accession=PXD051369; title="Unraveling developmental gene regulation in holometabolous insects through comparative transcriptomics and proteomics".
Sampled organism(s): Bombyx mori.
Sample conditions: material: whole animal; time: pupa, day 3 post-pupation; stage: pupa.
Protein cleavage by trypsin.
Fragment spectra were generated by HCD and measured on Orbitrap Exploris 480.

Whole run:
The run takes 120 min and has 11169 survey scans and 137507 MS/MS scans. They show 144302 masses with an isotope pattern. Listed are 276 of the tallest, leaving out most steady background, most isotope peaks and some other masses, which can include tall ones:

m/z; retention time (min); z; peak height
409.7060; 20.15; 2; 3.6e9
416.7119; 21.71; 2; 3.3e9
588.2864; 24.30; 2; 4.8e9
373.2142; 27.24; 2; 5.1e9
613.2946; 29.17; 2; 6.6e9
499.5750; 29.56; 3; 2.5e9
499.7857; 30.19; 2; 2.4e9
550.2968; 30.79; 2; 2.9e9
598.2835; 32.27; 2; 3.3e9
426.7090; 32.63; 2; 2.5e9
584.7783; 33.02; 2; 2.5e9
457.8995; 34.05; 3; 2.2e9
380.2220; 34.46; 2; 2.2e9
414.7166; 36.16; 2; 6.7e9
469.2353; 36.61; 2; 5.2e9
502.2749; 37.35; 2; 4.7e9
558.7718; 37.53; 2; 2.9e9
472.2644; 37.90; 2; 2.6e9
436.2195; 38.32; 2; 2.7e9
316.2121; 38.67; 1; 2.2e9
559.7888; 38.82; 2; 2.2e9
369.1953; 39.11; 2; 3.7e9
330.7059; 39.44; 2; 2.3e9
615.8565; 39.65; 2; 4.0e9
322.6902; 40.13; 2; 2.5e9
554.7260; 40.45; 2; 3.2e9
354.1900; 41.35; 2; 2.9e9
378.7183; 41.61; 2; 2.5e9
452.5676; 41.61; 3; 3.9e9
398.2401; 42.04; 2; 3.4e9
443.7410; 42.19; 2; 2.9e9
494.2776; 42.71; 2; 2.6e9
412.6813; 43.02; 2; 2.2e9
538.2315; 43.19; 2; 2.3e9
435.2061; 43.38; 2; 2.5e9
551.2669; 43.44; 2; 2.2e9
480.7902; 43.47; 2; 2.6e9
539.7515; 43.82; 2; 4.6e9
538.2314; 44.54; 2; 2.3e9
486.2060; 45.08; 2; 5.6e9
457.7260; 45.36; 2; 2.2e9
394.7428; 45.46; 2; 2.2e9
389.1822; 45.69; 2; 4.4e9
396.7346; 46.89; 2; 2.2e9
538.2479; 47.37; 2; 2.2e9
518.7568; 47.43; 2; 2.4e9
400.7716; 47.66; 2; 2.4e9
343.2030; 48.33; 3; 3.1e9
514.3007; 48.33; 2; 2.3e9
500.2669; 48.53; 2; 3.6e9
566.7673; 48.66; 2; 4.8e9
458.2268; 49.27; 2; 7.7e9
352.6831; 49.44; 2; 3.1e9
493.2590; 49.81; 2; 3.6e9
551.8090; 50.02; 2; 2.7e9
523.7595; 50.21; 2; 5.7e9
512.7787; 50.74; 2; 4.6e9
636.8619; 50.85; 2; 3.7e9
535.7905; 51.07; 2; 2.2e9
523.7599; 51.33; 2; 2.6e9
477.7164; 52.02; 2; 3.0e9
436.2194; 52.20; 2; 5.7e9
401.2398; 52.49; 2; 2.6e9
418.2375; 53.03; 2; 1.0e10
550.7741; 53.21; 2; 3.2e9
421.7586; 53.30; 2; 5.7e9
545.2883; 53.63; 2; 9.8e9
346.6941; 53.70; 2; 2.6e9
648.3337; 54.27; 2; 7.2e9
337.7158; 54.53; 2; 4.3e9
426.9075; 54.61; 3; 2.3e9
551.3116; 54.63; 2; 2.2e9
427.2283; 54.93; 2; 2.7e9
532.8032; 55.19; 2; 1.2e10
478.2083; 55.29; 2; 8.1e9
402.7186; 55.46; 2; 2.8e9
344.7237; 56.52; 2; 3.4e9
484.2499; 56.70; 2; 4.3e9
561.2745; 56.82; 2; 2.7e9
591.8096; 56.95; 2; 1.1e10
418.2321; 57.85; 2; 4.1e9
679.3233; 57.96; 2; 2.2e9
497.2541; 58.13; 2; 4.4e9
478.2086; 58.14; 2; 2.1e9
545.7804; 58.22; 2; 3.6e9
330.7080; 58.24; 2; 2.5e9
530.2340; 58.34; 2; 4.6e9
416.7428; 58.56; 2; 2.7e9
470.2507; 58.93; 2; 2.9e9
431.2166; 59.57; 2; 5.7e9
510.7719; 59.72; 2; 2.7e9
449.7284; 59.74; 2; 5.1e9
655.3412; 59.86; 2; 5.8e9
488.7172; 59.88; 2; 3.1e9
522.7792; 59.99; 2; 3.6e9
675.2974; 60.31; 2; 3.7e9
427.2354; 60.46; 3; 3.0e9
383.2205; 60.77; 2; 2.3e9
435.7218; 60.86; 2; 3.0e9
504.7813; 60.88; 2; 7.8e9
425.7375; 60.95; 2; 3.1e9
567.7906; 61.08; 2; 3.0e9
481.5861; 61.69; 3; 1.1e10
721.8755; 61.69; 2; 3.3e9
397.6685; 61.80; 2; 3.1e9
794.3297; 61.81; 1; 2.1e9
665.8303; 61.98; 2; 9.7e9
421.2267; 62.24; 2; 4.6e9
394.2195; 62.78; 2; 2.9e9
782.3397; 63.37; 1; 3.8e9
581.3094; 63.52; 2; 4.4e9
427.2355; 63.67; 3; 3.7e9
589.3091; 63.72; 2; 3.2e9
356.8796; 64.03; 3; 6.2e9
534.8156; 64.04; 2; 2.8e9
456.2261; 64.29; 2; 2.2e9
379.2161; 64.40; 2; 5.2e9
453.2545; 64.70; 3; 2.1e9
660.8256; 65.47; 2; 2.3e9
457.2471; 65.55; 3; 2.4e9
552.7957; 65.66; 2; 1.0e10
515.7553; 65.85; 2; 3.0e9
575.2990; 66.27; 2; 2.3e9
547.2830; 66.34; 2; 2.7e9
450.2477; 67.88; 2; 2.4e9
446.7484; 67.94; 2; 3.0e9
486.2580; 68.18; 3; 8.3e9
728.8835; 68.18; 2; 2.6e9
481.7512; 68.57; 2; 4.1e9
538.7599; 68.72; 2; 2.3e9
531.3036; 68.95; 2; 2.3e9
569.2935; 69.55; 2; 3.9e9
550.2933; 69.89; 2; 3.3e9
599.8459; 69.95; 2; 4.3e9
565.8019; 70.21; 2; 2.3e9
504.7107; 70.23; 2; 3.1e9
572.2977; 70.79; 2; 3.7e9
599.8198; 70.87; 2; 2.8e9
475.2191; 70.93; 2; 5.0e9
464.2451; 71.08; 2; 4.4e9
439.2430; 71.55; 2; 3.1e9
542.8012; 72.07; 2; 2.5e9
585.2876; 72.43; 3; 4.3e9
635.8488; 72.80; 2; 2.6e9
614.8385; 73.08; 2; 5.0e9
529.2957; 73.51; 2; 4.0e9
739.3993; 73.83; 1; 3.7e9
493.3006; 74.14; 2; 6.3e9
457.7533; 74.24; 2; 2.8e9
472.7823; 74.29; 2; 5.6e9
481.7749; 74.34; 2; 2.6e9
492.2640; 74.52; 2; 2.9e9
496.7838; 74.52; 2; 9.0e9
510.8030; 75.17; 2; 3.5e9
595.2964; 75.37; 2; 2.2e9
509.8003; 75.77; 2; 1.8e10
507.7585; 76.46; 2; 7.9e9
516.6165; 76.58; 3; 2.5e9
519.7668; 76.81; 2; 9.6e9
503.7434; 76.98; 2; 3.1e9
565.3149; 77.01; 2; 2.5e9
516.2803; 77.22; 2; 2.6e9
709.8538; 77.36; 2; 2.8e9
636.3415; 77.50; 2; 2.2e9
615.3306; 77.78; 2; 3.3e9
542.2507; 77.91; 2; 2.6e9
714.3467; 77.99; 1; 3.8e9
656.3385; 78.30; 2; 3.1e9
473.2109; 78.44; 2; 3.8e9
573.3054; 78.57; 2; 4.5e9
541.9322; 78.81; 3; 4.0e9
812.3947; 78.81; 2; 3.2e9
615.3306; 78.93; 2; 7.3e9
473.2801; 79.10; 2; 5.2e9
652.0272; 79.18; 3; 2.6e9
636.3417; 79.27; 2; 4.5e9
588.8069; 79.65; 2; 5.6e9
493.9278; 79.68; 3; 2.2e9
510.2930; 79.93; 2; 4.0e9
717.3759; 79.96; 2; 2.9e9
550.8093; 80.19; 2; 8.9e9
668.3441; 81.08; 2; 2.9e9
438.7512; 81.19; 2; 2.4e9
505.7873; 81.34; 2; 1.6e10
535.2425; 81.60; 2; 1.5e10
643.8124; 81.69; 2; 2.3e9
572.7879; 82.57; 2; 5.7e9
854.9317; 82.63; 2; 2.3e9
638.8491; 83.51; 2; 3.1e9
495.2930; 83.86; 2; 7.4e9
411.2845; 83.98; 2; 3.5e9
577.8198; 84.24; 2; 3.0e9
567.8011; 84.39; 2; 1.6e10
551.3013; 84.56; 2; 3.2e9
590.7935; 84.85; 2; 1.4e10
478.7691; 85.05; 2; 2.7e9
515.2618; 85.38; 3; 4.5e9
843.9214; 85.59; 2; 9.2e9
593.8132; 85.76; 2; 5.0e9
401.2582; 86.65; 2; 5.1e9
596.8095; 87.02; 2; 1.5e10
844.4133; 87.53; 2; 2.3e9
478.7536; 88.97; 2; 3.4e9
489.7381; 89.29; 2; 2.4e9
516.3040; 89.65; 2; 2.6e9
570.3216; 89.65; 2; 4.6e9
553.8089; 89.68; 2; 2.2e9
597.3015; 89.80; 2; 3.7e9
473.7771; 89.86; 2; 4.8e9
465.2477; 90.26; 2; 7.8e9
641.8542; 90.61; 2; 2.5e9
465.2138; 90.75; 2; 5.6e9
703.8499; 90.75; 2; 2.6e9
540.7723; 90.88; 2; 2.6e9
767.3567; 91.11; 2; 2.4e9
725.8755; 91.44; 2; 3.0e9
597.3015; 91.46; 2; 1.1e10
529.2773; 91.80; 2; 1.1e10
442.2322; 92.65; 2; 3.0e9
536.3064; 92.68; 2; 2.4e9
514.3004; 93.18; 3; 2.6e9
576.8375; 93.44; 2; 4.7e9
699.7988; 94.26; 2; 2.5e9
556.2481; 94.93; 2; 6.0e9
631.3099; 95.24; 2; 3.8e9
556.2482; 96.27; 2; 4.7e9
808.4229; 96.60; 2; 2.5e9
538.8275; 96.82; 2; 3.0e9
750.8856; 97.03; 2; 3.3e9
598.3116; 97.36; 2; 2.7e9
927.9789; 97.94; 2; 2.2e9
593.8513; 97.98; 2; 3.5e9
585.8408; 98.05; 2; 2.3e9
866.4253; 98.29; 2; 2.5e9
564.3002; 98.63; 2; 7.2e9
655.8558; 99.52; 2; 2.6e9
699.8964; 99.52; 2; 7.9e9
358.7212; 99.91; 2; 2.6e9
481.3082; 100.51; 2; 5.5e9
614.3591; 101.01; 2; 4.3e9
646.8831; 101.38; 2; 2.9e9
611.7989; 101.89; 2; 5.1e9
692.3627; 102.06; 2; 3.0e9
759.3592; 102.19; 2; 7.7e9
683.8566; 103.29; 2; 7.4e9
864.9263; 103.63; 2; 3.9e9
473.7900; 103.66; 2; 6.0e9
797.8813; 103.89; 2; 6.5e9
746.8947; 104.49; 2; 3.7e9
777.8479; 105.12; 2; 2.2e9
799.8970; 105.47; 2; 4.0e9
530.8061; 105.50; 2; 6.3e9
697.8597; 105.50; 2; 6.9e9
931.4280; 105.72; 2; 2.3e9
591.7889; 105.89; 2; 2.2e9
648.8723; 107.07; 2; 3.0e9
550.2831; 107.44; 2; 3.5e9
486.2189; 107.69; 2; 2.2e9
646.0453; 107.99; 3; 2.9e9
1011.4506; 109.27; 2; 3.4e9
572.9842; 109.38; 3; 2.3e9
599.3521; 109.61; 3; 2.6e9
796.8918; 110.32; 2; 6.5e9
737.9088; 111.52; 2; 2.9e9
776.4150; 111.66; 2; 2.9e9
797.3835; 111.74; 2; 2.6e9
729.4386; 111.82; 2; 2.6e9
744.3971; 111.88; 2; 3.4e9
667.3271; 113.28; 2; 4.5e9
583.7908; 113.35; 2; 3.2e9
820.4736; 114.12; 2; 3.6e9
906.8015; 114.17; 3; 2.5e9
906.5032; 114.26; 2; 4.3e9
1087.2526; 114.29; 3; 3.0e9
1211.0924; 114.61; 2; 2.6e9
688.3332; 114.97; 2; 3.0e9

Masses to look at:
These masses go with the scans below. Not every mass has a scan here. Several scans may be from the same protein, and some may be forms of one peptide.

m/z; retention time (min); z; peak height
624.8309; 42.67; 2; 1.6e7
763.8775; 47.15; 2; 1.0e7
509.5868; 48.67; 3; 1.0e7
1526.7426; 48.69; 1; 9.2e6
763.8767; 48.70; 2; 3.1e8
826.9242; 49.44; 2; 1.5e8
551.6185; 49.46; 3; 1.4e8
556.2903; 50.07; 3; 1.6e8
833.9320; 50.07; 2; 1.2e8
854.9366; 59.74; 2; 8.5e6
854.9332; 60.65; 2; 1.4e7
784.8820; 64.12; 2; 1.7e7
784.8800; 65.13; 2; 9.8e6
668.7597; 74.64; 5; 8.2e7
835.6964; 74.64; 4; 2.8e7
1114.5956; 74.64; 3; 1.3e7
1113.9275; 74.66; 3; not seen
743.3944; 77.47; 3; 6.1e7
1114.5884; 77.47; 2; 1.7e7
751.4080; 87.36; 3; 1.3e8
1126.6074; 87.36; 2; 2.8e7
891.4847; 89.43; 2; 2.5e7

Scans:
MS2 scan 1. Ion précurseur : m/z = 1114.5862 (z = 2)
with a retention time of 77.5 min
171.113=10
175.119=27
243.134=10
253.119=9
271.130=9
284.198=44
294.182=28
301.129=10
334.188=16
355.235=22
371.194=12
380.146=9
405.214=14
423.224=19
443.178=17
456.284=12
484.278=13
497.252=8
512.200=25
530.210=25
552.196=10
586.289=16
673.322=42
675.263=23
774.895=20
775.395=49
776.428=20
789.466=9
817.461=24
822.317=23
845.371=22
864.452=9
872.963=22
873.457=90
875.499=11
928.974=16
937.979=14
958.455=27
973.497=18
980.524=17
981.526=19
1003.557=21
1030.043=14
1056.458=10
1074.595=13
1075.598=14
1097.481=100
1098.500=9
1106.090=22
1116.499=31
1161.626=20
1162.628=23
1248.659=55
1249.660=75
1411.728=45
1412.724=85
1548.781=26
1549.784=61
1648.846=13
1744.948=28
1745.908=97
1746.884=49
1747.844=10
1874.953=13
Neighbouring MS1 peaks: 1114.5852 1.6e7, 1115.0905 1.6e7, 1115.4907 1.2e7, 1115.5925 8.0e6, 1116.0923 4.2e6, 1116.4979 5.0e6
Sequence: GLLAEPVHYSSAGAVSSQSIVR, 0.99
Source protein: Putative cuticle protein (BmorCPR95, C0H6T7)
Fragment annotation: b2 (171.11) | y1 (175.12) | b3 (284.20) | internal-PVH (334.19) | b4 (355.24) | a5 (456.28) | b5 (484.28) | internal-PVHY (497.25) | y15++ (774.90) | y7 (776.43) | a8 (789.47) | b8 (817.46) | y17++ (872.96) | y8 (875.50) | b9 (980.52) | b9 iso1 (981.53) | y10 (1003.56) | y11 (1074.60) | y11 iso1 (1075.60) | y12 (1161.63) | y12 iso1 (1162.63) | y13 (1248.66) | y13 iso1 (1249.66) | y14 (1411.73) | y15 (1548.78)

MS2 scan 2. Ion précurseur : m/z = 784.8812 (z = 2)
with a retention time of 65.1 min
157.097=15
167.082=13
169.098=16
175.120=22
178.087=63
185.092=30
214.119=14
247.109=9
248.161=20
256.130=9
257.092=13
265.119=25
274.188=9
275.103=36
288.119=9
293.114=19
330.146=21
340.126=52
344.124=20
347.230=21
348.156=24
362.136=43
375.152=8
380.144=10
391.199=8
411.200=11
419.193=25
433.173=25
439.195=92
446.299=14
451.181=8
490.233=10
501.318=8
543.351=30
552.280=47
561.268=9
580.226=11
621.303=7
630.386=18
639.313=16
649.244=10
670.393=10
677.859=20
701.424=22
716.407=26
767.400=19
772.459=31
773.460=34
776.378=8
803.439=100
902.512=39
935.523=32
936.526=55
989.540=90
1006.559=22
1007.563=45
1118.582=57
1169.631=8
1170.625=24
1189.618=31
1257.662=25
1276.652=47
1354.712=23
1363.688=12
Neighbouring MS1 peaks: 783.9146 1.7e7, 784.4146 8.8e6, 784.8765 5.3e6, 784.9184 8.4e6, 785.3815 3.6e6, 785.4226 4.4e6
Sequence: (ac)-YSSAESVSSQNIVR, 0.85; alternatively other, 0.15
Source protein: a variant or close relative of Putative cuticle protein (BmorCPR95, C0H6T7)
Fragment annotation: y1 (175.12) | a1 (178.09) | a2 (265.12) | y2 (274.19) | b2-H2O (275.10) | internal-SAE (288.12) | b2 (293.11) | b3-H2O (362.14) | internal-SSAE (375.15) | b3 (380.14) | b4-H2O (433.17) | b4 (451.18) | y4 (501.32) | b5 (580.23) | b6-H2O (649.24) | y6 (716.41) | y7 (803.44) | y8 (902.51) | y9 (989.54) | y10 (1118.58) | y11 (1189.62) | y12 (1276.65) | y13 (1363.69)

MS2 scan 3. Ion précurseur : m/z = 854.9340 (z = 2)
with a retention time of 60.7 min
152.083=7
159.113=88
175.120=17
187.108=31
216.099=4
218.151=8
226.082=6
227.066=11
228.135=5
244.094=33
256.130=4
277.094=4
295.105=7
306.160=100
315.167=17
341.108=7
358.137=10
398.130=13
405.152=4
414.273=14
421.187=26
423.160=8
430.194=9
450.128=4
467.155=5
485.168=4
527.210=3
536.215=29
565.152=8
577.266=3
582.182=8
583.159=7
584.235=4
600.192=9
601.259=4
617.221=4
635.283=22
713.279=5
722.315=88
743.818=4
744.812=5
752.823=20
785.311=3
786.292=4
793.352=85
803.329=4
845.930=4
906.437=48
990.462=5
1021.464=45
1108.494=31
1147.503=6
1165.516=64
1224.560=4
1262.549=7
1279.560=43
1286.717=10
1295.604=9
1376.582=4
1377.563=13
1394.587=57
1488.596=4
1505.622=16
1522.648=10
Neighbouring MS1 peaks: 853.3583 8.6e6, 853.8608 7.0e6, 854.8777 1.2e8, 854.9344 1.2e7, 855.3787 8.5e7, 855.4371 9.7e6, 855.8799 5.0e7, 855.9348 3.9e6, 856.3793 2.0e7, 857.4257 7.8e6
Sequence: unassigned

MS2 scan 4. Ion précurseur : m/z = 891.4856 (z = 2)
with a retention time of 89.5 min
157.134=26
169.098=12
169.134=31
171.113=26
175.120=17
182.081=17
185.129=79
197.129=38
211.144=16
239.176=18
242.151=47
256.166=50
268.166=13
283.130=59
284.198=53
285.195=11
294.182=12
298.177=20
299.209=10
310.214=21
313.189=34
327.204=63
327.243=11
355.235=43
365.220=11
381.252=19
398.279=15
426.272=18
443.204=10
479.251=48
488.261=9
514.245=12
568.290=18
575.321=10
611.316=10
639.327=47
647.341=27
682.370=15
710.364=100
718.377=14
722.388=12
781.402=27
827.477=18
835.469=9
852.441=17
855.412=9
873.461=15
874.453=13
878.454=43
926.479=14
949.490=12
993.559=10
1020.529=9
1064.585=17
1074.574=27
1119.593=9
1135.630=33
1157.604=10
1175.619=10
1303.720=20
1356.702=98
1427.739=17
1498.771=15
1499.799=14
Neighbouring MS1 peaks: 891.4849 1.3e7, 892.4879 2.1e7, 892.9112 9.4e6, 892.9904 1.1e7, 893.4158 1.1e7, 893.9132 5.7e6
Sequence: LAVAAPVAYHAAPAPVTY, 0.99
Source protein: a variant or close relative of Putative cuticle protein (BmorCPR95, C0H6T7)
Fragment annotation: a2 (157.13) | y1 (182.08) | b2 (185.13) | internal-AVA (242.15) | internal-APV (268.17) | y2 (283.13) | b3 (284.20) | internal-PVT (298.18) | internal-AVAA (313.19) | b4 (355.24) | internal-PAPV (365.22) | a5 (398.28) | b5 (426.27) | internal-AYHA (443.20) | y4 (479.25) | internal-PVAYH (568.29) | internal-PVAYHA (639.33) | y6 (647.34) | y7 (718.38) | y9 (926.48) | b10 (993.56) | b11 (1064.59) | b12 (1135.63) | b14 (1303.72) | y13 (1356.70) | y14 (1427.74) | y15 (1498.77)

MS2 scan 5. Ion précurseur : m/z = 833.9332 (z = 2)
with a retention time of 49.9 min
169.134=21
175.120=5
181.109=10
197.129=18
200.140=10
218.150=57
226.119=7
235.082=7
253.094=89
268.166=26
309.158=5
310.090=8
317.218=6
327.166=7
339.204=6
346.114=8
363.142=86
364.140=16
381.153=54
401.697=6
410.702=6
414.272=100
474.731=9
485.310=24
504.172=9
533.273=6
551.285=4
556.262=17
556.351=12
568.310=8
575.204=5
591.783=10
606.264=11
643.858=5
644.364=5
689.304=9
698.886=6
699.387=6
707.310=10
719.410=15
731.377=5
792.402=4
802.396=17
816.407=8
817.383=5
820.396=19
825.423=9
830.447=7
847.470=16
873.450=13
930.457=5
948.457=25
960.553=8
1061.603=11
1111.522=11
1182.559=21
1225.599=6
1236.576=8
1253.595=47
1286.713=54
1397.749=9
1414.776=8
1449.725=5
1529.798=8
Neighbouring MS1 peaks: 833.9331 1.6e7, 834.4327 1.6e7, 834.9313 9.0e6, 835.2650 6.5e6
Sequence: HDQPQTIQYAAPVAK, 0.99
Source protein: a variant or close relative of Putative cuticle protein (BmorCPR95, C0H6T7)
Fragment annotation: internal-PV-CO (169.13) | internal-PV (197.13) | y2-H2O (200.14) | y2 (218.15) | internal-QP (226.12) | b2-H2O (235.08) | b2 (253.09) | internal-APV (268.17) | internal-PQT-H2O (309.16) | y3 (317.22) | internal-PQT (327.17) | internal-AAPV (339.20) | b3-H2O (363.14) | b3 (381.15) | b7-H2O++ (401.70) | b7++ (410.70) | y4 (414.27) | b8++ (474.73) | y5 (485.31) | b9++ (556.26) | y6 (556.35) | internal-PQTIQ (568.31) | b10++ (591.78) | b5 (606.26) | y12++ (643.86) | y12++ iso1 (644.36) | b6-H2O (689.30) | y13-H2O++ (698.89) | y13-H2O++ iso1 (699.39) | b6 (707.31) | y7 (719.41) | internal-PQTIQY (731.38) | a7 (792.40) | b7 (820.40) | precursor-NH3++ (825.42) | y8-NH3 (830.45) | y8 (847.47) | b8 (948.46) | y9 (960.55) | y10 (1061.60) | b9 (1111.52) | b10 (1182.56) | a11 (1225.60) | b11-NH3 (1236.58) | b11 (1253.60) | y12 (1286.71) | y13-NH3 (1397.75) | y13 (1414.78) | b13 (1449.73) | y14 (1529.80)

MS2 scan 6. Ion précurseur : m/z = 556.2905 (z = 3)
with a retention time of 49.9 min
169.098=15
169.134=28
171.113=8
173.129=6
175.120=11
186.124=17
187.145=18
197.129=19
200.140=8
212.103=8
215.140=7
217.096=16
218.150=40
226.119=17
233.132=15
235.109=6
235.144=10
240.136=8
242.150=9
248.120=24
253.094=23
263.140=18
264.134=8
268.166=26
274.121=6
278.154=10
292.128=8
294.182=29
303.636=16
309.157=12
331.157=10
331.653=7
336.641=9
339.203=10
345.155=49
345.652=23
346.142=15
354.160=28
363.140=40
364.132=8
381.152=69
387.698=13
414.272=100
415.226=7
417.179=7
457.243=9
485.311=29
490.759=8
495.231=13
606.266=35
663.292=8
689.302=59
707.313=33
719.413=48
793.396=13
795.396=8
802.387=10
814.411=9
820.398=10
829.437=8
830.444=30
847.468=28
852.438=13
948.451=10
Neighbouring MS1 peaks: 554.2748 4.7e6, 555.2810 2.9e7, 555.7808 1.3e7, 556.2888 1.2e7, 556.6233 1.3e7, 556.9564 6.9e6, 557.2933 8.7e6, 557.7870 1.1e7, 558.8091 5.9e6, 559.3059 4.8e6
The same neutral mass as scan 5, at another charge and at about the same time. Shared peaks include scan 5's b6, b7, b8, y2, y4, y5, y7 and y8.
Sequence: HDQPQTIQYAAPVAK, 0.99
Source protein: a variant or close relative of Putative cuticle protein (BmorCPR95, C0H6T7)
Fragment annotation: internal-AP (169.10) | internal-PV-CO (169.13) | internal-VA (171.11) | internal-TI-CO (187.15) | internal-PV (197.13) | y2-H2O (200.14) | internal-TI (215.14) | y2 (218.15) | internal-QP (226.12) | internal-YA (235.11) | internal-AAP (240.14) | internal-IQ (242.15) | b2 (253.09) | internal-QY-CO (264.13) | internal-APV (268.17) | internal-QY (292.13) | b5++ (303.64) | internal-AAPV (339.20) | b6-H2O++ (345.16) | b6++ (354.16) | b3-H2O (363.14) | b3 (381.15) | y4 (414.27) | y5 (485.31) | b5 (606.27) | b6-H2O (689.30) | b6 (707.31) | y7 (719.41) | b7-H2O (802.39) | b7 (820.40) | y8-NH3 (830.44) | y8 (847.47) | b8 (948.45)

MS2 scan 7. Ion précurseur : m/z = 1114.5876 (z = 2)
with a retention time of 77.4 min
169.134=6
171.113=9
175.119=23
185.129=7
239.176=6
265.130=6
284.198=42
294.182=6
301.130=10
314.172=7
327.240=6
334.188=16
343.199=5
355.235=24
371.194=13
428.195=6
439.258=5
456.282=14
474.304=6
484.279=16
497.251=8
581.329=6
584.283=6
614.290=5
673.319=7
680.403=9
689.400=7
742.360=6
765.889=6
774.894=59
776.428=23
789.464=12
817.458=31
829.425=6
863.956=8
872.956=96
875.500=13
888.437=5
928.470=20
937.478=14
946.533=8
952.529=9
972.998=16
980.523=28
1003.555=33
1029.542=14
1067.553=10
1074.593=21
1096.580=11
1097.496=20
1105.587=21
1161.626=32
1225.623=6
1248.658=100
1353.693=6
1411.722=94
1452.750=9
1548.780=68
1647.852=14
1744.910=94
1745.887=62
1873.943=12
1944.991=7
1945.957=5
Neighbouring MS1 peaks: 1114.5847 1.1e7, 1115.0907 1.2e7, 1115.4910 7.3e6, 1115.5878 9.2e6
Same precursor as scan 1 and at about the same time. Recurring here: scan 1's y10, y11, y12, y13, y14, y15, y15++ and y17++.
Sequence: GLLAEPVHYSSAGAVSSQSIVR, 0.99
Source protein: Putative cuticle protein (BmorCPR95, C0H6T7)
Fragment annotation: b2 (171.11) | y1 (175.12) | internal-LA (185.13) | b3 (284.20) | internal-HY (301.13) | internal-LAE (314.17) | a4 (327.24) | internal-PVH (334.19) | b4 (355.24) | a5 (456.28) | y4 (474.30) | b5 (484.28) | internal-PVHY (497.25) | b6 (581.33) | internal-PVHYS (584.28) | b7 (680.40) | y6 (689.40) | y15-H2O++ (765.89) | y15++ (774.89) | y7 (776.43) | a8 (789.46) | b8 (817.46) | y17-H2O++ (863.96) | y17++ (872.96) | y8 (875.50) | y18-H2O++ (928.47) | y18++ (937.48) | y9 (946.53) | a9 (952.53) | y19++ (973.00) | b9 (980.52) | y10 (1003.56) | y20++ (1029.54) | b10 (1067.55) | y11 (1074.59) | precursor-H2O++ (1105.59) | y12 (1161.63) | b12 (1225.62) | y13 (1248.66) | b14 (1353.69) | y14 (1411.72) | b15 (1452.75) | y15 (1548.78) | y16 (1647.85) | y17 (1744.91) | y18 (1873.94) | y19 (1944.99)

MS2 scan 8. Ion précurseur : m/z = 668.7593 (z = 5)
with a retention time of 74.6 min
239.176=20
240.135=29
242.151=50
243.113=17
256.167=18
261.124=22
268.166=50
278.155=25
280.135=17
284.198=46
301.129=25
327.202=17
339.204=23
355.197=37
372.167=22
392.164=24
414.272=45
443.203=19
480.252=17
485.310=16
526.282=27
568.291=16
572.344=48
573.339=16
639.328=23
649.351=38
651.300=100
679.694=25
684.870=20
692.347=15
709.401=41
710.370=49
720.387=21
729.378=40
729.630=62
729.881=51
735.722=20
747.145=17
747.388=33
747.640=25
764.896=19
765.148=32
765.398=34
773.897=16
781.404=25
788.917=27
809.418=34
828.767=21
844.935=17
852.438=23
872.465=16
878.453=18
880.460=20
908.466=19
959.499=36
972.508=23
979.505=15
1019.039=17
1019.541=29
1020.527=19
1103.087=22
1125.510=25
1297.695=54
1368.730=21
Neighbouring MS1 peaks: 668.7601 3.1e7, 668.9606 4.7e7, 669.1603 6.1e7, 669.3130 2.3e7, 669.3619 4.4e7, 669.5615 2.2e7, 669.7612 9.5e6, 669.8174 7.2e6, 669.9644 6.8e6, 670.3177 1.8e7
Sequence: LAVAAPVAYHAAPAPVTYHAAPAAVSYHSAPVAK, 0.90
Source protein: a variant or close relative of Putative cuticle protein (BmorCPR95, C0H6T7)
Fragment annotation: internal-AAP (240.14) | internal-AVA (242.15) | internal-APV (268.17) | b3 (284.20) | internal-VAAP (339.20) | internal-SAPV (355.20) | internal-AYH (372.17) | y4 (414.27) | internal-AYHA (443.20) | y9++ (480.25) | y5 (485.31) | y16+++ (526.28) | internal-PVAYH (568.29) | y6 (572.34) | internal-PVAYHA (639.33) | y13++ (649.35) | y20+++ (679.69) | y14++ (684.87) | y7 (709.40) | y15++ (720.39) | y22+++ (735.72) | y16++ (788.92) | y25+++ (828.77) | y8 (872.47) | y9 (959.50) | y20++ (1019.04) | y31+++ (1019.54) | y22++ (1103.09) | y13 (1297.70) | y14 (1368.73)

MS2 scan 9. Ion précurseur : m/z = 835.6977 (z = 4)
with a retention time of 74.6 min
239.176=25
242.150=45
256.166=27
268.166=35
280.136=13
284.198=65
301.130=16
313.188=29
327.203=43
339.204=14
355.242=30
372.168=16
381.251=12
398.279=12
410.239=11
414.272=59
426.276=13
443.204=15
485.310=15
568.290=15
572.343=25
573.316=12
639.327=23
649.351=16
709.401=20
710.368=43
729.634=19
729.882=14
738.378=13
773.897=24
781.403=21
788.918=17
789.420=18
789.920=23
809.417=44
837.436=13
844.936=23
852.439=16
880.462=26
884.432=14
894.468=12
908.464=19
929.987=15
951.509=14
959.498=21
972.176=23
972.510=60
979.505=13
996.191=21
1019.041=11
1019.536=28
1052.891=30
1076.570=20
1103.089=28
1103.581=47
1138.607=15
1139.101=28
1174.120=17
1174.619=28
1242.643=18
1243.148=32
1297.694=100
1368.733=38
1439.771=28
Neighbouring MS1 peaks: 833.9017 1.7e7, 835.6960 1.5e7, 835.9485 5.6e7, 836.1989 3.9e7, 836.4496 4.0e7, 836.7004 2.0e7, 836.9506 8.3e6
The same neutral mass as scan 8, at another charge and at about the same time. The peaks in common include scan 8's y9, y13, y13++, y14, y16++, y20++, y22++ and y31+++.
Sequence: LAVAAPVAYHAAPAPVTYHAAPAAVSYHSAPVAK, 0.90
Source protein: a variant or close relative of Putative cuticle protein (BmorCPR95, C0H6T7)
Fragment annotation: internal-AVA (242.15) | internal-APV (268.17) | b3 (284.20) | internal-AVAA (313.19) | internal-VAAP (339.20) | internal-AYH (372.17) | a5 (398.28) | y4 (414.27) | b5 (426.28) | internal-AYHA (443.20) | y5 (485.31) | internal-PVAYH (568.29) | y6 (572.34) | internal-PVAYHA (639.33) | y13++ (649.35) | y7 (709.40) | y16++ (788.92) | y16++ iso1 (789.42) | y16++ iso2 (789.92) | y9 (959.50) | y29+++ (972.18) | y29+++ iso1 (972.51) | y20++ (1019.04) | y31+++ (1019.54) | y22++ (1103.09) | y22++ iso1 (1103.58) | y23++ (1138.61) | y23++ iso1 (1139.10) | y24++ (1174.12) | y24++ iso1 (1174.62) | y25++ (1242.64) | y25++ iso1 (1243.15) | y13 (1297.69) | y14 (1368.73) | y15 (1439.77)

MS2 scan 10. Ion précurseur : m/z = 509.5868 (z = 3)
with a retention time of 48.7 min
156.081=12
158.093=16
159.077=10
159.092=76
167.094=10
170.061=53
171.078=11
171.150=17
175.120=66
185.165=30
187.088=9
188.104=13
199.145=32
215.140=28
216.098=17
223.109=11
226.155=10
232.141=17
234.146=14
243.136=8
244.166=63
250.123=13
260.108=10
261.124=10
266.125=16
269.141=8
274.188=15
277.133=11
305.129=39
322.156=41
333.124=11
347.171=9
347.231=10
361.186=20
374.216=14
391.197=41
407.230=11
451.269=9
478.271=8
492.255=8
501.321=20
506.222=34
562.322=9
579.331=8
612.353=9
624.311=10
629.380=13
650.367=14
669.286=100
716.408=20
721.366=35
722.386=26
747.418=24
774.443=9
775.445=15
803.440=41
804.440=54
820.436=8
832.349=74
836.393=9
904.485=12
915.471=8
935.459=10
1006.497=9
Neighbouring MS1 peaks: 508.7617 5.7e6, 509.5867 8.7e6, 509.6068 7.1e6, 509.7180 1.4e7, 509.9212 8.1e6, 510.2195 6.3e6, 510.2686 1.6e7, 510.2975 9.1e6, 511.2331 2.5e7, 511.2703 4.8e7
Against scan 2, this peptide measures about 42.01 Da lighter. Shared peaks include that scan's y1, y2, y4, y6 and y7.
Sequence: YSSAESVSSQNIVR, 0.90
Source protein: a variant or close relative of Putative cuticle protein (BmorCPR95, C0H6T7)
Fragment annotation: y1-NH3 (158.09) | y1 (175.12) | a2 (223.11) | y2 (274.19) | y4 (501.32) | y5-NH3 (612.35) | y5 (629.38) | y6 (716.41) | y7 (803.44)

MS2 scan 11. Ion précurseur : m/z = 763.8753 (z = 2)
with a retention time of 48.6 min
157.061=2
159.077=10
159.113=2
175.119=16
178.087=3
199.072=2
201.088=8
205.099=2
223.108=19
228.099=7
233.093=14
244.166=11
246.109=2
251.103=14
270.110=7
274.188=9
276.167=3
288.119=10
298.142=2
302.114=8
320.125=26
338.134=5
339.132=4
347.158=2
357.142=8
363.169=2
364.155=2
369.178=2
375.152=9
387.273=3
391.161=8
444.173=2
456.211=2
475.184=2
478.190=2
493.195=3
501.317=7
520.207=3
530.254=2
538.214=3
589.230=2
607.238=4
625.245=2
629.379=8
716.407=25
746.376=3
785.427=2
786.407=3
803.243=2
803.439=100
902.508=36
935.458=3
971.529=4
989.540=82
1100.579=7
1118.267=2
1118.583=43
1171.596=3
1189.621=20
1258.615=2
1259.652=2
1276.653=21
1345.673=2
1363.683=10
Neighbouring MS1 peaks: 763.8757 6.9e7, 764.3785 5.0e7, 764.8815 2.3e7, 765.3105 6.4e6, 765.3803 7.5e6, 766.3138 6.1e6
The same neutral mass as scan 10, in a different charge state and at about the same time. Recurring here: scan 10's y1, y2, y4, y5, y6 and y7.
Sequence: YSSAESVSSQNIVR, 0.99
Source protein: a variant or close relative of Putative cuticle protein (BmorCPR95, C0H6T7)
Fragment annotation: internal-SA (159.08) | y1 (175.12) | internal-AE (201.09) | a2 (223.11) | internal-SSA-H2O (228.10) | b2-H2O (233.09) | internal-SSA (246.11) | b2 (251.10) | internal-SAE-H2O (270.11) | y2 (274.19) | internal-SAE (288.12) | b3-H2O (320.13) | b3 (338.13) | internal-SSAE (375.15) | y3 (387.27) | b4-H2O (391.16) | y4 (501.32) | b5-H2O (520.21) | b5 (538.21) | b6-H2O (607.24) | b6 (625.25) | y5 (629.38) | y6 (716.41) | y7-H2O (785.43) | y7-NH3 (786.41) | y7 (803.44) | y8 (902.51) | y9-H2O (971.53) | y9 (989.54) | y10-H2O (1100.58) | y10 (1118.58) | y11 (1189.62) | y12 (1276.65) | y13-H2O (1345.67) | y13 (1363.68)

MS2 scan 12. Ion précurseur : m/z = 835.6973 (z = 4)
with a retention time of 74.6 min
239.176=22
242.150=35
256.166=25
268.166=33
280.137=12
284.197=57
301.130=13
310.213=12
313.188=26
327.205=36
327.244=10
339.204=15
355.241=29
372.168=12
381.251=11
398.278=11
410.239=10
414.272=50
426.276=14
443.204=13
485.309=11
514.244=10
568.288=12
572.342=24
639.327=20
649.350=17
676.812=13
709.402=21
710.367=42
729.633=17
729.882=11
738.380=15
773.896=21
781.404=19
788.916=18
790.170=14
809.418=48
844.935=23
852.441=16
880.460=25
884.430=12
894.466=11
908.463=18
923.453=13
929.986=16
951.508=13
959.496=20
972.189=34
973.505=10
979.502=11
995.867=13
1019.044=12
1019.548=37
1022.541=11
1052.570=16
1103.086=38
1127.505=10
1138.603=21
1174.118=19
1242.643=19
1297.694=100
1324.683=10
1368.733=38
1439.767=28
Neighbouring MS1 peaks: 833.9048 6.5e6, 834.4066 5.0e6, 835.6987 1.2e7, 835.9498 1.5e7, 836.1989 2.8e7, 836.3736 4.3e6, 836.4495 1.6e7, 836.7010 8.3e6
Same neutral mass as scan 8, at another charge and at about the same time. Recurring here: scan 8's y9, y13, y13++, y14, y16++, y20++, y22++ and y31+++.
Sequence: LAVAAPVAYHAAPAPVTYHAAPAAVSYHSAPVAK, 0.99
Source protein: a variant or close relative of Putative cuticle protein (BmorCPR95, C0H6T7)
Fragment annotation: internal-AVA (242.15) | internal-APV (268.17) | b3 (284.20) | internal-YH (301.13) | internal-AVAA (313.19) | internal-VAAP (339.20) | b4 (355.24) | internal-AYH (372.17) | a5 (398.28) | y4 (414.27) | b5 (426.28) | internal-AYHA (443.20) | y5 (485.31) | internal-PVAYH (568.29) | y6 (572.34) | internal-PVAYHA (639.33) | y13++ (649.35) | y7 (709.40) | y16++ (788.92) | y9 (959.50) | y29+++ (972.19) | y30+++ (995.87) | y20++ (1019.04) | y31+++ (1019.55) | y32+++ (1052.57) | y22++ (1103.09) | y23++ (1138.60) | y24++ (1174.12) | y25++ (1242.64) | y13 (1297.69) | y14 (1368.73) | y15 (1439.77)

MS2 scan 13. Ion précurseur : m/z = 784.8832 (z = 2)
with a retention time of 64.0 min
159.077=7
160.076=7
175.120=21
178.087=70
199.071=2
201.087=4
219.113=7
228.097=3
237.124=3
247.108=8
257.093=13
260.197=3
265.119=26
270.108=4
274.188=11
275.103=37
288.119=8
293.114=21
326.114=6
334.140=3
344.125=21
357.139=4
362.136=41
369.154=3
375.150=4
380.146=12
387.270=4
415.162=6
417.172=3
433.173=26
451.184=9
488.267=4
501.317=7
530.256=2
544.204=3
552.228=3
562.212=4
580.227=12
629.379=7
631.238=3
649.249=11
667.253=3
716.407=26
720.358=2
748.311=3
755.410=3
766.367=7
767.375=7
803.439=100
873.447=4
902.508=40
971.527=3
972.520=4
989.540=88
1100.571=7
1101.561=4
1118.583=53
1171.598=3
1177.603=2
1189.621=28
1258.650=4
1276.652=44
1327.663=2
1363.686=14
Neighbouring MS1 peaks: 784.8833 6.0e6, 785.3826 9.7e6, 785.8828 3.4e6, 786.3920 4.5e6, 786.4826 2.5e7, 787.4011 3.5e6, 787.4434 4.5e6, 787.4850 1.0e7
The same precursor as scan 2. The peaks in common include that scan's y6, y7, y8, y9, y10, y11, y12 and y13.
Sequence: (ac)-YSSAESVSSQNIVR, 0.85; alternatively other, 0.15
Source protein: a variant or close relative of Putative cuticle protein (BmorCPR95, C0H6T7)
Fragment annotation: internal-SA (159.08) | y1 (175.12) | a1 (178.09) | internal-AE (201.09) | a2 (265.12) | internal-SAE-H2O (270.11) | y2 (274.19) | b2-H2O (275.10) | internal-SAE (288.12) | b2 (293.11) | b3-H2O (362.14) | internal-SSAE (375.15) | b3 (380.15) | y3 (387.27) | internal-SSQN (417.17) | b4-H2O (433.17) | b4 (451.18) | y4 (501.32) | a5 (552.23) | b5-H2O (562.21) | b5 (580.23) | y5 (629.38) | b6-H2O (649.25) | b6 (667.25) | y6 (716.41) | b7-H2O (748.31) | y7 (803.44) | y8 (902.51) | y9-H2O (971.53) | y9-NH3 (972.52) | y9 (989.54) | y10-H2O (1100.57) | y10-NH3 (1101.56) | y10 (1118.58) | y11 (1189.62) | y12-H2O (1258.65) | y12 (1276.65) | y13 (1363.69)

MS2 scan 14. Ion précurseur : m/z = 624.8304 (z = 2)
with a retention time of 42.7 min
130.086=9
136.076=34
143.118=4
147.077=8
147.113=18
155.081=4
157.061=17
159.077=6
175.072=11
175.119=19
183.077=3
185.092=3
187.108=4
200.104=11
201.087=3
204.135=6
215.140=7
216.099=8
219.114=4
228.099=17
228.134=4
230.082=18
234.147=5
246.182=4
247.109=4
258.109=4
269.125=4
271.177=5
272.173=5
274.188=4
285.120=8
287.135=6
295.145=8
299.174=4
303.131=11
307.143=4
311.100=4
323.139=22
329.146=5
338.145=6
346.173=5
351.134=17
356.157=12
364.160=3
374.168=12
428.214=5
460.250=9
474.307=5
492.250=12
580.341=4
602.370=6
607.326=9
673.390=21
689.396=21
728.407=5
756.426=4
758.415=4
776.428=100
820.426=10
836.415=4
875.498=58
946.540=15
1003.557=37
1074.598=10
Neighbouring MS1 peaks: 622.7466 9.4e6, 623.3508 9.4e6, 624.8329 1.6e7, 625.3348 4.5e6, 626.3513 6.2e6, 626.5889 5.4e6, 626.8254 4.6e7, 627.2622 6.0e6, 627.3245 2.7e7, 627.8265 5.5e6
Against scan 1, this peptide measures about 979.51 Da lighter. Recurring here: scan 1's y1, y7, y8, y10 and y11.
Sequence: SSAGAVSSQSIVR, 0.99
Source protein: Putative cuticle protein (BmorCPR95, C0H6T7)
Fragment annotation: a2 (147.08) | b2-H2O (157.06) | internal-SA (159.08) | b2 (175.07) | y1 (175.12) | internal-VS (187.11) | internal-AGA (200.10) | internal-SQ (216.10) | b3-H2O (228.10) | internal-GAV (228.13) | y2 (274.19) | b4-H2O (285.12) | internal-SAGA (287.14) | internal-AGAV (299.17) | b4 (303.13) | a5 (346.17) | b5-H2O (356.16) | b5 (374.17) | y4 (474.31) | y5 (602.37) | y6 (689.40) | y7-H2O (758.42) | y7 (776.43) | y8 (875.50) | y9 (946.54) | y10 (1003.56) | y11 (1074.60)

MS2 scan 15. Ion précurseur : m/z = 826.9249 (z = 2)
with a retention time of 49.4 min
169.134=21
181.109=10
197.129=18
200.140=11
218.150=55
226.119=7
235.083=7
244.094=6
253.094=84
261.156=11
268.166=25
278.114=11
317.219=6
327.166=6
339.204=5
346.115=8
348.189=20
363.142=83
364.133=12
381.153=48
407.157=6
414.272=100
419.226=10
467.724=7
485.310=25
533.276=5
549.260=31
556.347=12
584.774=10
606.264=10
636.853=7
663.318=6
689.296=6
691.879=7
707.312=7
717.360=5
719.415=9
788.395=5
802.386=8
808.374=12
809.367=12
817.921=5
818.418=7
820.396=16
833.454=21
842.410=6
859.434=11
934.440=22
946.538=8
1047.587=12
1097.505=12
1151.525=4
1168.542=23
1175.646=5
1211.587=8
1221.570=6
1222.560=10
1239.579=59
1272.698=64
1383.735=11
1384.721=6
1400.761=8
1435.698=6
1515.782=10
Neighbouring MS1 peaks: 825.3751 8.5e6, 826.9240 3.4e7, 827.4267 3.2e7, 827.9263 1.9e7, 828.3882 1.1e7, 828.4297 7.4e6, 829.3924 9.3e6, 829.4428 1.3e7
Sequence: HDQPQTINYAAPVAK, 0.99
Source protein: Putative cuticle protein (BmorCPR95, C0H6T7)
Fragment annotation: internal-PV-CO (169.13) | internal-PV (197.13) | y2-H2O (200.14) | y2 (218.15) | internal-QP (226.12) | b2-H2O (235.08) | internal-DQ (244.09) | b2 (253.09) | internal-APV (268.17) | internal-NY (278.11) | y3 (317.22) | internal-PQT (327.17) | internal-AAPV (339.20) | b3-H2O (363.14) | b3 (381.15) | y4 (414.27) | b8++ (467.72) | y5 (485.31) | b9++ (549.26) | y6 (556.35) | b10++ (584.77) | b5 (606.26) | y12++ (636.85) | b6-H2O (689.30) | y13-H2O++ (691.88) | b6 (707.31) | internal-PQTINY (717.36) | y7 (719.42) | b7-H2O (802.39) | precursor-H2O++ (817.92) | precursor-NH3++ (818.42) | b7 (820.40) | y8 (833.45) | b8 (934.44) | y9 (946.54) | y10 (1047.59) | b9 (1097.51) | b10-NH3 (1151.53) | b10 (1168.54) | y11 (1175.65) | a11 (1211.59) | b11-H2O (1221.57) | b11-NH3 (1222.56) | b11 (1239.58) | y12 (1272.70) | y13-NH3 (1383.74) | y13 (1400.76) | b13 (1435.70) | y14 (1515.78)

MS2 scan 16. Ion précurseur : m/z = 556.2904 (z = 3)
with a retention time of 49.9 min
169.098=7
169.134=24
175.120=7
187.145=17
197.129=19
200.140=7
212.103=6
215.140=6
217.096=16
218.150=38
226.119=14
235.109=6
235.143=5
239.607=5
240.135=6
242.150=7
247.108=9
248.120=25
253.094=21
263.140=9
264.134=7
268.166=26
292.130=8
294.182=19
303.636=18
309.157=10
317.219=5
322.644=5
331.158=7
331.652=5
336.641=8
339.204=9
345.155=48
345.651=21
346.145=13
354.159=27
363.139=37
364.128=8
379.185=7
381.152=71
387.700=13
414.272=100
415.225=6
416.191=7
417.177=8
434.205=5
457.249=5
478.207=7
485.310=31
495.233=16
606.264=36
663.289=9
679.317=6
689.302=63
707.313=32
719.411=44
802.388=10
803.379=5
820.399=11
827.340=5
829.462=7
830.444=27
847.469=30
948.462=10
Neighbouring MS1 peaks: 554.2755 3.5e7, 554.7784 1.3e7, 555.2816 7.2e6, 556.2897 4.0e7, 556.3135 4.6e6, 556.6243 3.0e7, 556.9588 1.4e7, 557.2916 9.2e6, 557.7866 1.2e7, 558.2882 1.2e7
The same precursor as scan 6 and at about the same time. Shared peaks include scan 6's b6++, b7, b8, y2, y4, y5, y7 and y8.
Sequence: HDQPQTIQYAAPVAK, 0.99
Source protein: a variant or close relative of Putative cuticle protein (BmorCPR95, C0H6T7)
Fragment annotation: internal-AP (169.10) | internal-PV-CO (169.13) | internal-TI-CO (187.15) | internal-PV (197.13) | y2-H2O (200.14) | internal-TI (215.14) | y2 (218.15) | internal-QP (226.12) | internal-YA (235.11) | b4++ (239.61) | internal-AAP (240.14) | internal-IQ (242.15) | b2 (253.09) | internal-QY-CO (264.13) | internal-APV (268.17) | internal-QY (292.13) | b5++ (303.64) | y3 (317.22) | internal-AAPV (339.20) | b6-H2O++ (345.16) | b6++ (354.16) | b3-H2O (363.14) | b3-NH3 (364.13) | b3 (381.15) | y4 (414.27) | internal-QYAA (434.21) | b4 (478.21) | y5 (485.31) | b5 (606.26) | a6 (679.32) | b6-H2O (689.30) | b6 (707.31) | y7 (719.41) | b7-H2O (802.39) | b7 (820.40) | y8-NH3 (830.44) | y8 (847.47) | b8 (948.46)

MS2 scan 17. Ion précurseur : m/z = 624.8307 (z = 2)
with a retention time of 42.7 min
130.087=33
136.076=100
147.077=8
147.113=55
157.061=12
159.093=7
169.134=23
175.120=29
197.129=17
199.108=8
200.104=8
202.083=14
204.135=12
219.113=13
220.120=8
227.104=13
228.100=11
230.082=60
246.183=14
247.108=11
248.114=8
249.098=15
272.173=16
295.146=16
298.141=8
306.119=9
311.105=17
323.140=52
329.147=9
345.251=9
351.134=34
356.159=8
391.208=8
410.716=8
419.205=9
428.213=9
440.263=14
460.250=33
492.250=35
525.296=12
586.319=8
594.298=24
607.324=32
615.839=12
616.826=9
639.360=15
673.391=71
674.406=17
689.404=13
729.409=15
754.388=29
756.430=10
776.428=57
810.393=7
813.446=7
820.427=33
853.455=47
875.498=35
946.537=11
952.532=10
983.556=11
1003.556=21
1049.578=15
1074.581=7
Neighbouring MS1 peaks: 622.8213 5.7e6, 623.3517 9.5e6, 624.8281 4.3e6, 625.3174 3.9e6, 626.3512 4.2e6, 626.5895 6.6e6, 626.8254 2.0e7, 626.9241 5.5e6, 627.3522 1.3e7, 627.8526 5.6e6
Same precursor as scan 14 and at about the same time. Shared peaks include scan 14's y1, y7, y8, y9 and y10.
Sequence: SSAGAVSSQSIVR, 0.99
Source protein: Putative cuticle protein (BmorCPR95, C0H6T7)
Fragment annotation: a2 (147.08) | b2-H2O (157.06) | y1 (175.12) | b3-H2O (228.10) | b5-H2O (356.16) | y7 (776.43) | y8 (875.50) | y9 (946.54) | y10 (1003.56)

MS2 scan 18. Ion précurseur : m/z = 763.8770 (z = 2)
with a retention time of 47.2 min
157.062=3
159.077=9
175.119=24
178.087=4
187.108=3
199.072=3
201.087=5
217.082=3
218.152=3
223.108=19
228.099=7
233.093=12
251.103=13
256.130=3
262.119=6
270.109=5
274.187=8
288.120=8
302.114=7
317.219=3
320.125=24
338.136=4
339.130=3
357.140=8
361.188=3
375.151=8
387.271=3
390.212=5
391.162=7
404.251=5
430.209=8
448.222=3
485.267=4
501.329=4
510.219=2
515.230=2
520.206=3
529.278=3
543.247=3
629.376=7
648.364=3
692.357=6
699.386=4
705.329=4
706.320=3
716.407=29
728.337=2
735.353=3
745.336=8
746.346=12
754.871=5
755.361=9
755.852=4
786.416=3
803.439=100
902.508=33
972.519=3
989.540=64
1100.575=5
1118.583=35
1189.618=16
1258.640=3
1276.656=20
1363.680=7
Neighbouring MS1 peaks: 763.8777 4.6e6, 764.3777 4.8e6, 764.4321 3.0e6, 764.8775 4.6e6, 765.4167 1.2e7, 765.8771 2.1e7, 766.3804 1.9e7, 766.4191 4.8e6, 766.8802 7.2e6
The same neutral mass as scan 10, in a different charge state. The peaks in common include scan 10's y1, y2, y5, y6 and y7.
Sequence: YSSAESVSSQNIVR, 0.99
Source protein: a variant or close relative of Putative cuticle protein (BmorCPR95, C0H6T7)
Fragment annotation: internal-SA (159.08) | y1 (175.12) | internal-SV (187.11) | internal-ES-H2O (199.07) | internal-AE (201.09) | internal-ES (217.08) | a2 (223.11) | b2-H2O (233.09) | b2 (251.10) | internal-SAE-H2O (270.11) | y2 (274.19) | internal-SAE (288.12) | b3-H2O (320.13) | b3 (338.14) | internal-SSAE (375.15) | y3 (387.27) | b4-H2O (391.16) | b5-H2O (520.21) | y5 (629.38) | y6-NH3 (699.39) | y6 (716.41) | precursor-H2O++ (754.87) | precursor-NH3++ (755.36) | y7-NH3 (786.42) | y7 (803.44) | y8 (902.51) | y9-NH3 (972.52) | y9 (989.54) | y10-H2O (1100.58) | y10 (1118.58) | y11 (1189.62) | y12-H2O (1258.64) | y12 (1276.66) | y13 (1363.68)

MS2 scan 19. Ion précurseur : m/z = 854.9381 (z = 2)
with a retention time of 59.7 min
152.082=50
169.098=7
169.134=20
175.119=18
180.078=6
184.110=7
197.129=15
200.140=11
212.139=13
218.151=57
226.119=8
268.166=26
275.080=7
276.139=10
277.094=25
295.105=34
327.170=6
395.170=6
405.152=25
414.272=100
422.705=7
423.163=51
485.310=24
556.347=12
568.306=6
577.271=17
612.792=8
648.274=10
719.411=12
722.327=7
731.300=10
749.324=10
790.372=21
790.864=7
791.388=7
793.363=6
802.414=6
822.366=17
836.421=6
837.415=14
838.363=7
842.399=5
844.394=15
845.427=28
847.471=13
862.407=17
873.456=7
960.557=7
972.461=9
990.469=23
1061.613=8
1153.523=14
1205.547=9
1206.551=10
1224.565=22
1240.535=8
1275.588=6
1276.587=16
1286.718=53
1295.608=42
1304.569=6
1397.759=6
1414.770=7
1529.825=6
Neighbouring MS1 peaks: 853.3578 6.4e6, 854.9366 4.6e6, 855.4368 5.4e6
Relative to scan 5, the neutral mass is about 42.01 Da heavier. Shared peaks include that scan's y5, y6, y7, y8, y9, y10, y12 and y13. Moved by the same mass: that scan's b2 to 295.11, b3 to 423.16, b5 to 648.27, b6 to 749.32, b7 to 862.41.
Sequence: (ac)-HDQPQTIQYAAPVAK, 0.75; alternatively other, 0.25
Source protein: a variant or close relative of Putative cuticle protein (BmorCPR95, C0H6T7), if the peptide is right
Fragment annotation: a1 (152.08) | internal-AP (169.10) | internal-PV-CO (169.13) | b1 (180.08) | internal-PV (197.13) | y2-H2O (200.14) | y2 (218.15) | internal-QP (226.12) | internal-APV (268.17) | b2-H2O (277.09) | b2 (295.11) | internal-PQT (327.17) | a3 (395.17) | b3-H2O (405.15) | y4 (414.27) | b7-H2O++ (422.71) | b3 (423.16) | y5 (485.31) | y6 (556.35) | b9++ (577.27) | b10++ (612.79) | b5 (648.27) | y7 (719.41) | b6 (749.32) | b7-H2O (844.39) | y8 (847.47) | b7 (862.41) | y9 (960.56) | b8-H2O (972.46) | b8 (990.47) | y10 (1061.61) | b9 (1153.52) | b10-H2O (1206.55) | b10 (1224.57) | y12 (1286.72) | b11 (1295.61) | y13-NH3 (1397.76) | y13 (1414.77)

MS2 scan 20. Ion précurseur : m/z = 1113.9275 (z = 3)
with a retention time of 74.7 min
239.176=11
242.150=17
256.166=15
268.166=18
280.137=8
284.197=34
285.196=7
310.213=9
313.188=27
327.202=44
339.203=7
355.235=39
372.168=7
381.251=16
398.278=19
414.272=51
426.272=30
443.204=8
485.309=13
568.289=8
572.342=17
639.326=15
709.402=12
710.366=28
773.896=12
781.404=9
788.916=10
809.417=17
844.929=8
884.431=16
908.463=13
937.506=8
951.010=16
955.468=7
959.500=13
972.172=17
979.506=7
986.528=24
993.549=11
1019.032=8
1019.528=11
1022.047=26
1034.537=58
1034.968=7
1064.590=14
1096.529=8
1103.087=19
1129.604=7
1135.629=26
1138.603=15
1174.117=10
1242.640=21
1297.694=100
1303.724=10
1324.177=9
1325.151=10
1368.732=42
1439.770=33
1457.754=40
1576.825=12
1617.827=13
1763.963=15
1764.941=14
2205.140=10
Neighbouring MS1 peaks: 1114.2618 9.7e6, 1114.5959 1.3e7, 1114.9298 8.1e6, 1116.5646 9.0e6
The same neutral mass as scan 8, in a different charge state and at about the same time. Shared peaks include that scan's y7, y9, y13, y14, y16++, y20++, y22++ and y31+++.
Sequence: LAVAAPVAYHAAPAPVTYHAAPAAVSYHSAPVAK, 0.99
Source protein: a variant or close relative of Putative cuticle protein (BmorCPR95, C0H6T7)
Fragment annotation: internal-AVA (242.15) | internal-APV (268.17) | b3 (284.20) | internal-AVAA (313.19) | internal-VAAP (339.20) | b4 (355.24) | internal-AYH (372.17) | a5 (398.28) | y4 (414.27) | b5 (426.27) | internal-AYHA (443.20) | y5 (485.31) | internal-PVAYH (568.29) | y6 (572.34) | internal-PVAYHA (639.33) | y7 (709.40) | y16++ (788.92) | b19++ (951.01) | y9 (959.50) | b20++ (986.53) | b10 (993.55) | y20++ (1019.03) | y31+++ (1019.53) | b21++ (1022.05) | b11 (1064.59) | y22++ (1103.09) | y11 (1129.60) | b12 (1135.63) | y23++ (1138.60) | y24++ (1174.12) | y25++ (1242.64) | y13 (1297.69) | b14 (1303.72) | y26++ (1324.18) | y14 (1368.73) | y15 (1439.77) | y29++ (1457.75) | y16 (1576.83) | b18 (1763.96) | y22 (2205.14)

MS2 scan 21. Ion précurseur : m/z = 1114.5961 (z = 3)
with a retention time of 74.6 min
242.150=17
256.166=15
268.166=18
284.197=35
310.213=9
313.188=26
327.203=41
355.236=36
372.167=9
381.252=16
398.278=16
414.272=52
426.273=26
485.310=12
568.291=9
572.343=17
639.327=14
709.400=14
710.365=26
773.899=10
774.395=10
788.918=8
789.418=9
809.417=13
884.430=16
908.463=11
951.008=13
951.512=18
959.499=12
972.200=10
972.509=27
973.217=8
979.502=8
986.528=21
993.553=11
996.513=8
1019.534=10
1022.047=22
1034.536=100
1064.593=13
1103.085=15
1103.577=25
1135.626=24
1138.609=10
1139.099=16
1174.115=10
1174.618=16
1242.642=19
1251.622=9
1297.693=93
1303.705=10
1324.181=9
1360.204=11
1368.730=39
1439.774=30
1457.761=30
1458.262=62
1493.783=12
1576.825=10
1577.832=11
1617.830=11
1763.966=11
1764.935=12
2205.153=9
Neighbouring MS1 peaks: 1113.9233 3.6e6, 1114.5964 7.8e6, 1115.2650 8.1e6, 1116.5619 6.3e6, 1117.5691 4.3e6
Sequence: LAVAAPVAYHAAPAPVTYHAAPAAVSYHSAPVAK as its M+2 isotope, 0.99
Source protein: a variant or close relative of Putative cuticle protein (BmorCPR95, C0H6T7)
Fragment annotation: internal-AVA (242.15) | internal-APV (268.17) | b3 (284.20) | internal-AVAA (313.19) | b4 (355.24) | internal-AYH (372.17) | a5 (398.28) | y4 (414.27) | b5 (426.27) | y5 (485.31) | internal-PVAYH (568.29) | y6 (572.34) | internal-PVAYHA (639.33) | y7 (709.40) | y16++ (788.92) | y16++ iso1 (789.42) | b19++ (951.01) | b19++ iso1 (951.51) | y9 (959.50) | b20++ (986.53) | b10 (993.55) | y31+++ (1019.53) | b21++ (1022.05) | b11 (1064.59) | y22++ (1103.09) | b12 (1135.63) | y23++ (1138.61) | y24++ (1174.12) | y24++ iso1 (1174.62) | y25++ (1242.64) | y13 (1297.69) | y26++ (1324.18) | y14 (1368.73) | y15 (1439.77) | y29++ (1457.76) | y29++ iso1 (1458.26) | y16 (1576.83) | y16 iso1 (1577.83) | b18 (1763.97) | y22 (2205.15)

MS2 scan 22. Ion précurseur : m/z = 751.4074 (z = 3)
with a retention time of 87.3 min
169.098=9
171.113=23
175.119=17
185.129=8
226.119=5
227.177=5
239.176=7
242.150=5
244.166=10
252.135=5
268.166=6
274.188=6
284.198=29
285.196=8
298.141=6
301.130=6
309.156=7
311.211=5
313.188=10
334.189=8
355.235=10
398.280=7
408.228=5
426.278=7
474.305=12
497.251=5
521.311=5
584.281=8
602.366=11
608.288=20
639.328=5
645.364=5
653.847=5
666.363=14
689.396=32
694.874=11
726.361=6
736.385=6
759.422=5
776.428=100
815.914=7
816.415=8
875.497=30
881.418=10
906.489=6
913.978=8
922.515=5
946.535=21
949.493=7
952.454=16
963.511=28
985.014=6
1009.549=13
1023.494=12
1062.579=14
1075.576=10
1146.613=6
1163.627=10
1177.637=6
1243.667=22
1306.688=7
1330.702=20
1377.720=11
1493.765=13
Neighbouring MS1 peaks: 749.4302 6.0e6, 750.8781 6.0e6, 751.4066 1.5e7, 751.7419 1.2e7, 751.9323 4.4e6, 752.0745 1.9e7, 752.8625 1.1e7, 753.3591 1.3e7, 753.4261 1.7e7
Sequence: GLLAAPVHYSPAEAVSSQSIVR, 0.99
Source protein: a variant or close relative of Putative cuticle protein (BmorCPR95, C0H6T7)
Fragment annotation: internal-AP (169.10) | b2 (171.11) | y1 (175.12) | internal-LA (185.13) | internal-LL (227.18) | internal-APV (268.17) | y2 (274.19) | b3 (284.20) | internal-PAE (298.14) | internal-HY (301.13) | internal-PVH (334.19) | b4 (355.24) | y4 (474.31) | internal-PVHY (497.25) | internal-PVHYS (584.28) | y5 (602.37) | b13++ (653.85) | y6 (689.40) | y7 (776.43) | y15++ (815.91) | y15++ iso1 (816.42) | y8 (875.50) | y17++ (913.98) | b9 (922.52) | y9 (946.54) | y18++ (949.49) | y19++ (985.01) | b10 (1009.55) | y10 (1075.58) | y11 (1146.61) | b12 (1177.64) | y12 (1243.67) | b13 (1306.69) | y13 (1330.70) | b14 (1377.72) | y14 (1493.77)

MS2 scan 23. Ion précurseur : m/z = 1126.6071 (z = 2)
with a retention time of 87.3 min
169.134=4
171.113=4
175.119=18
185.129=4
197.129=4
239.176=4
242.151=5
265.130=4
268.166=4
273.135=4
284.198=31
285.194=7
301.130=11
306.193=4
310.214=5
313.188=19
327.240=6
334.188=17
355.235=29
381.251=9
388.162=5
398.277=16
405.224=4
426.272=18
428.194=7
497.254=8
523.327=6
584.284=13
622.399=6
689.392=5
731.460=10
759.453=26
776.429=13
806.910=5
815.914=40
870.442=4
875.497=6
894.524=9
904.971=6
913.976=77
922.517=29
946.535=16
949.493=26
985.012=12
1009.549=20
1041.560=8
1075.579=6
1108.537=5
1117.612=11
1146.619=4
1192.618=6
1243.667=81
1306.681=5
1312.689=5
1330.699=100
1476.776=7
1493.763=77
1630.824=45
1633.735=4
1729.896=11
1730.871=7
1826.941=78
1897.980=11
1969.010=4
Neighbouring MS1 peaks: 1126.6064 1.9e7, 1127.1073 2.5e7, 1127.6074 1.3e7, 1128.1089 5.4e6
The same neutral mass as scan 22, at another charge and at about the same time. Recurring here: scan 22's y11, y12, y13, y14, y15++, y17++, y18++ and y19++.
Sequence: GLLAAPVHYSPAEAVSSQSIVR, 0.99
Source protein: a variant or close relative of Putative cuticle protein (BmorCPR95, C0H6T7)
Fragment annotation: internal-PV-CO (169.13) | b2 (171.11) | y1 (175.12) | internal-LA (185.13) | internal-PV (197.13) | internal-APV (268.17) | internal-HY-CO (273.14) | b3 (284.20) | internal-HY (301.13) | a4 (327.24) | internal-PVH (334.19) | b4 (355.24) | internal-HYS (388.16) | a5 (398.28) | internal-APVH (405.22) | b5 (426.27) | internal-PVHY (497.25) | b6 (523.33) | internal-PVHYS (584.28) | b7 (622.40) | y6 (689.39) | a8 (731.46) | b8 (759.45) | y7 (776.43) | y15-H2O++ (806.91) | y15++ (815.91) | y8 (875.50) | a9 (894.52) | y17-H2O++ (904.97) | y17++ (913.98) | b9 (922.52) | y9 (946.54) | y18++ (949.49) | y19++ (985.01) | b10 (1009.55) | y20++ (1041.56) | y10 (1075.58) | precursor-H2O++ (1117.61) | y11 (1146.62) | y12 (1243.67) | b13 (1306.68) | y13-H2O (1312.69) | y13 (1330.70) | b15 (1476.78) | y14 (1493.76) | y15 (1630.82) | y16 (1729.90) | y17 (1826.94) | y18 (1897.98) | y19 (1969.01)

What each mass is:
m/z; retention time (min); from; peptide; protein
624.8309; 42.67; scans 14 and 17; SSAGAVSSQSIVR; BmorCPR95
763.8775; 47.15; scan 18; YSSAESVSSQNIVR; a variant or close relative of BmorCPR95
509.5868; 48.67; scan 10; YSSAESVSSQNIVR; a variant or close relative of BmorCPR95
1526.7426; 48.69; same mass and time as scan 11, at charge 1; YSSAESVSSQNIVR; a variant or close relative of BmorCPR95
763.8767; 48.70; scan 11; YSSAESVSSQNIVR; a variant or close relative of BmorCPR95
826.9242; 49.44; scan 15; HDQPQTINYAAPVAK; BmorCPR95
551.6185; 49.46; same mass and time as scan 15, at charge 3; HDQPQTINYAAPVAK; BmorCPR95
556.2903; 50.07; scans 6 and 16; HDQPQTIQYAAPVAK; a variant or close relative of BmorCPR95
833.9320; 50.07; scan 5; HDQPQTIQYAAPVAK; a variant or close relative of BmorCPR95
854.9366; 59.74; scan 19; (ac)-HDQPQTIQYAAPVAK (uncertain); a variant or close relative of BmorCPR95, if the peptide is right
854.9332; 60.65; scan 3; unassigned; -
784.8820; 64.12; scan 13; (ac)-YSSAESVSSQNIVR; a variant or close relative of BmorCPR95
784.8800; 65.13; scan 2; (ac)-YSSAESVSSQNIVR; a variant or close relative of BmorCPR95
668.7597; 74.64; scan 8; LAVAAPVAYHAAPAPVTYHAAPAAVSYHSAPVAK; a variant or close relative of BmorCPR95
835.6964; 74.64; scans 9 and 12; LAVAAPVAYHAAPAPVTYHAAPAAVSYHSAPVAK; a variant or close relative of BmorCPR95
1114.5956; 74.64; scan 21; LAVAAPVAYHAAPAPVTYHAAPAAVSYHSAPVAK as its M+2 isotope; a variant or close relative of BmorCPR95
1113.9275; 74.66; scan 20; LAVAAPVAYHAAPAPVTYHAAPAAVSYHSAPVAK; a variant or close relative of BmorCPR95
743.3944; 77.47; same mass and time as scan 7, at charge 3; GLLAEPVHYSSAGAVSSQSIVR; BmorCPR95
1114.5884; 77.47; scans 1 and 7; GLLAEPVHYSSAGAVSSQSIVR; BmorCPR95
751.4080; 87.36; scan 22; GLLAAPVHYSPAEAVSSQSIVR; a variant or close relative of BmorCPR95
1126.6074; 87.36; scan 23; GLLAAPVHYSPAEAVSSQSIVR; a variant or close relative of BmorCPR95
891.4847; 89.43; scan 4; LAVAAPVAYHAAPAPVTY; a variant or close relative of BmorCPR95

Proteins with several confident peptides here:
- Scans 1, 2, 4, 5, 6, 7, 8, 9, 10, 11, 12, 13, 14, 15, 16, 17, 18, 20, 21, 22 and 23: 8 peptides of Putative cuticle protein (BmorCPR95, C0H6T7) or of its close relatives. Scan 19 may belong here too.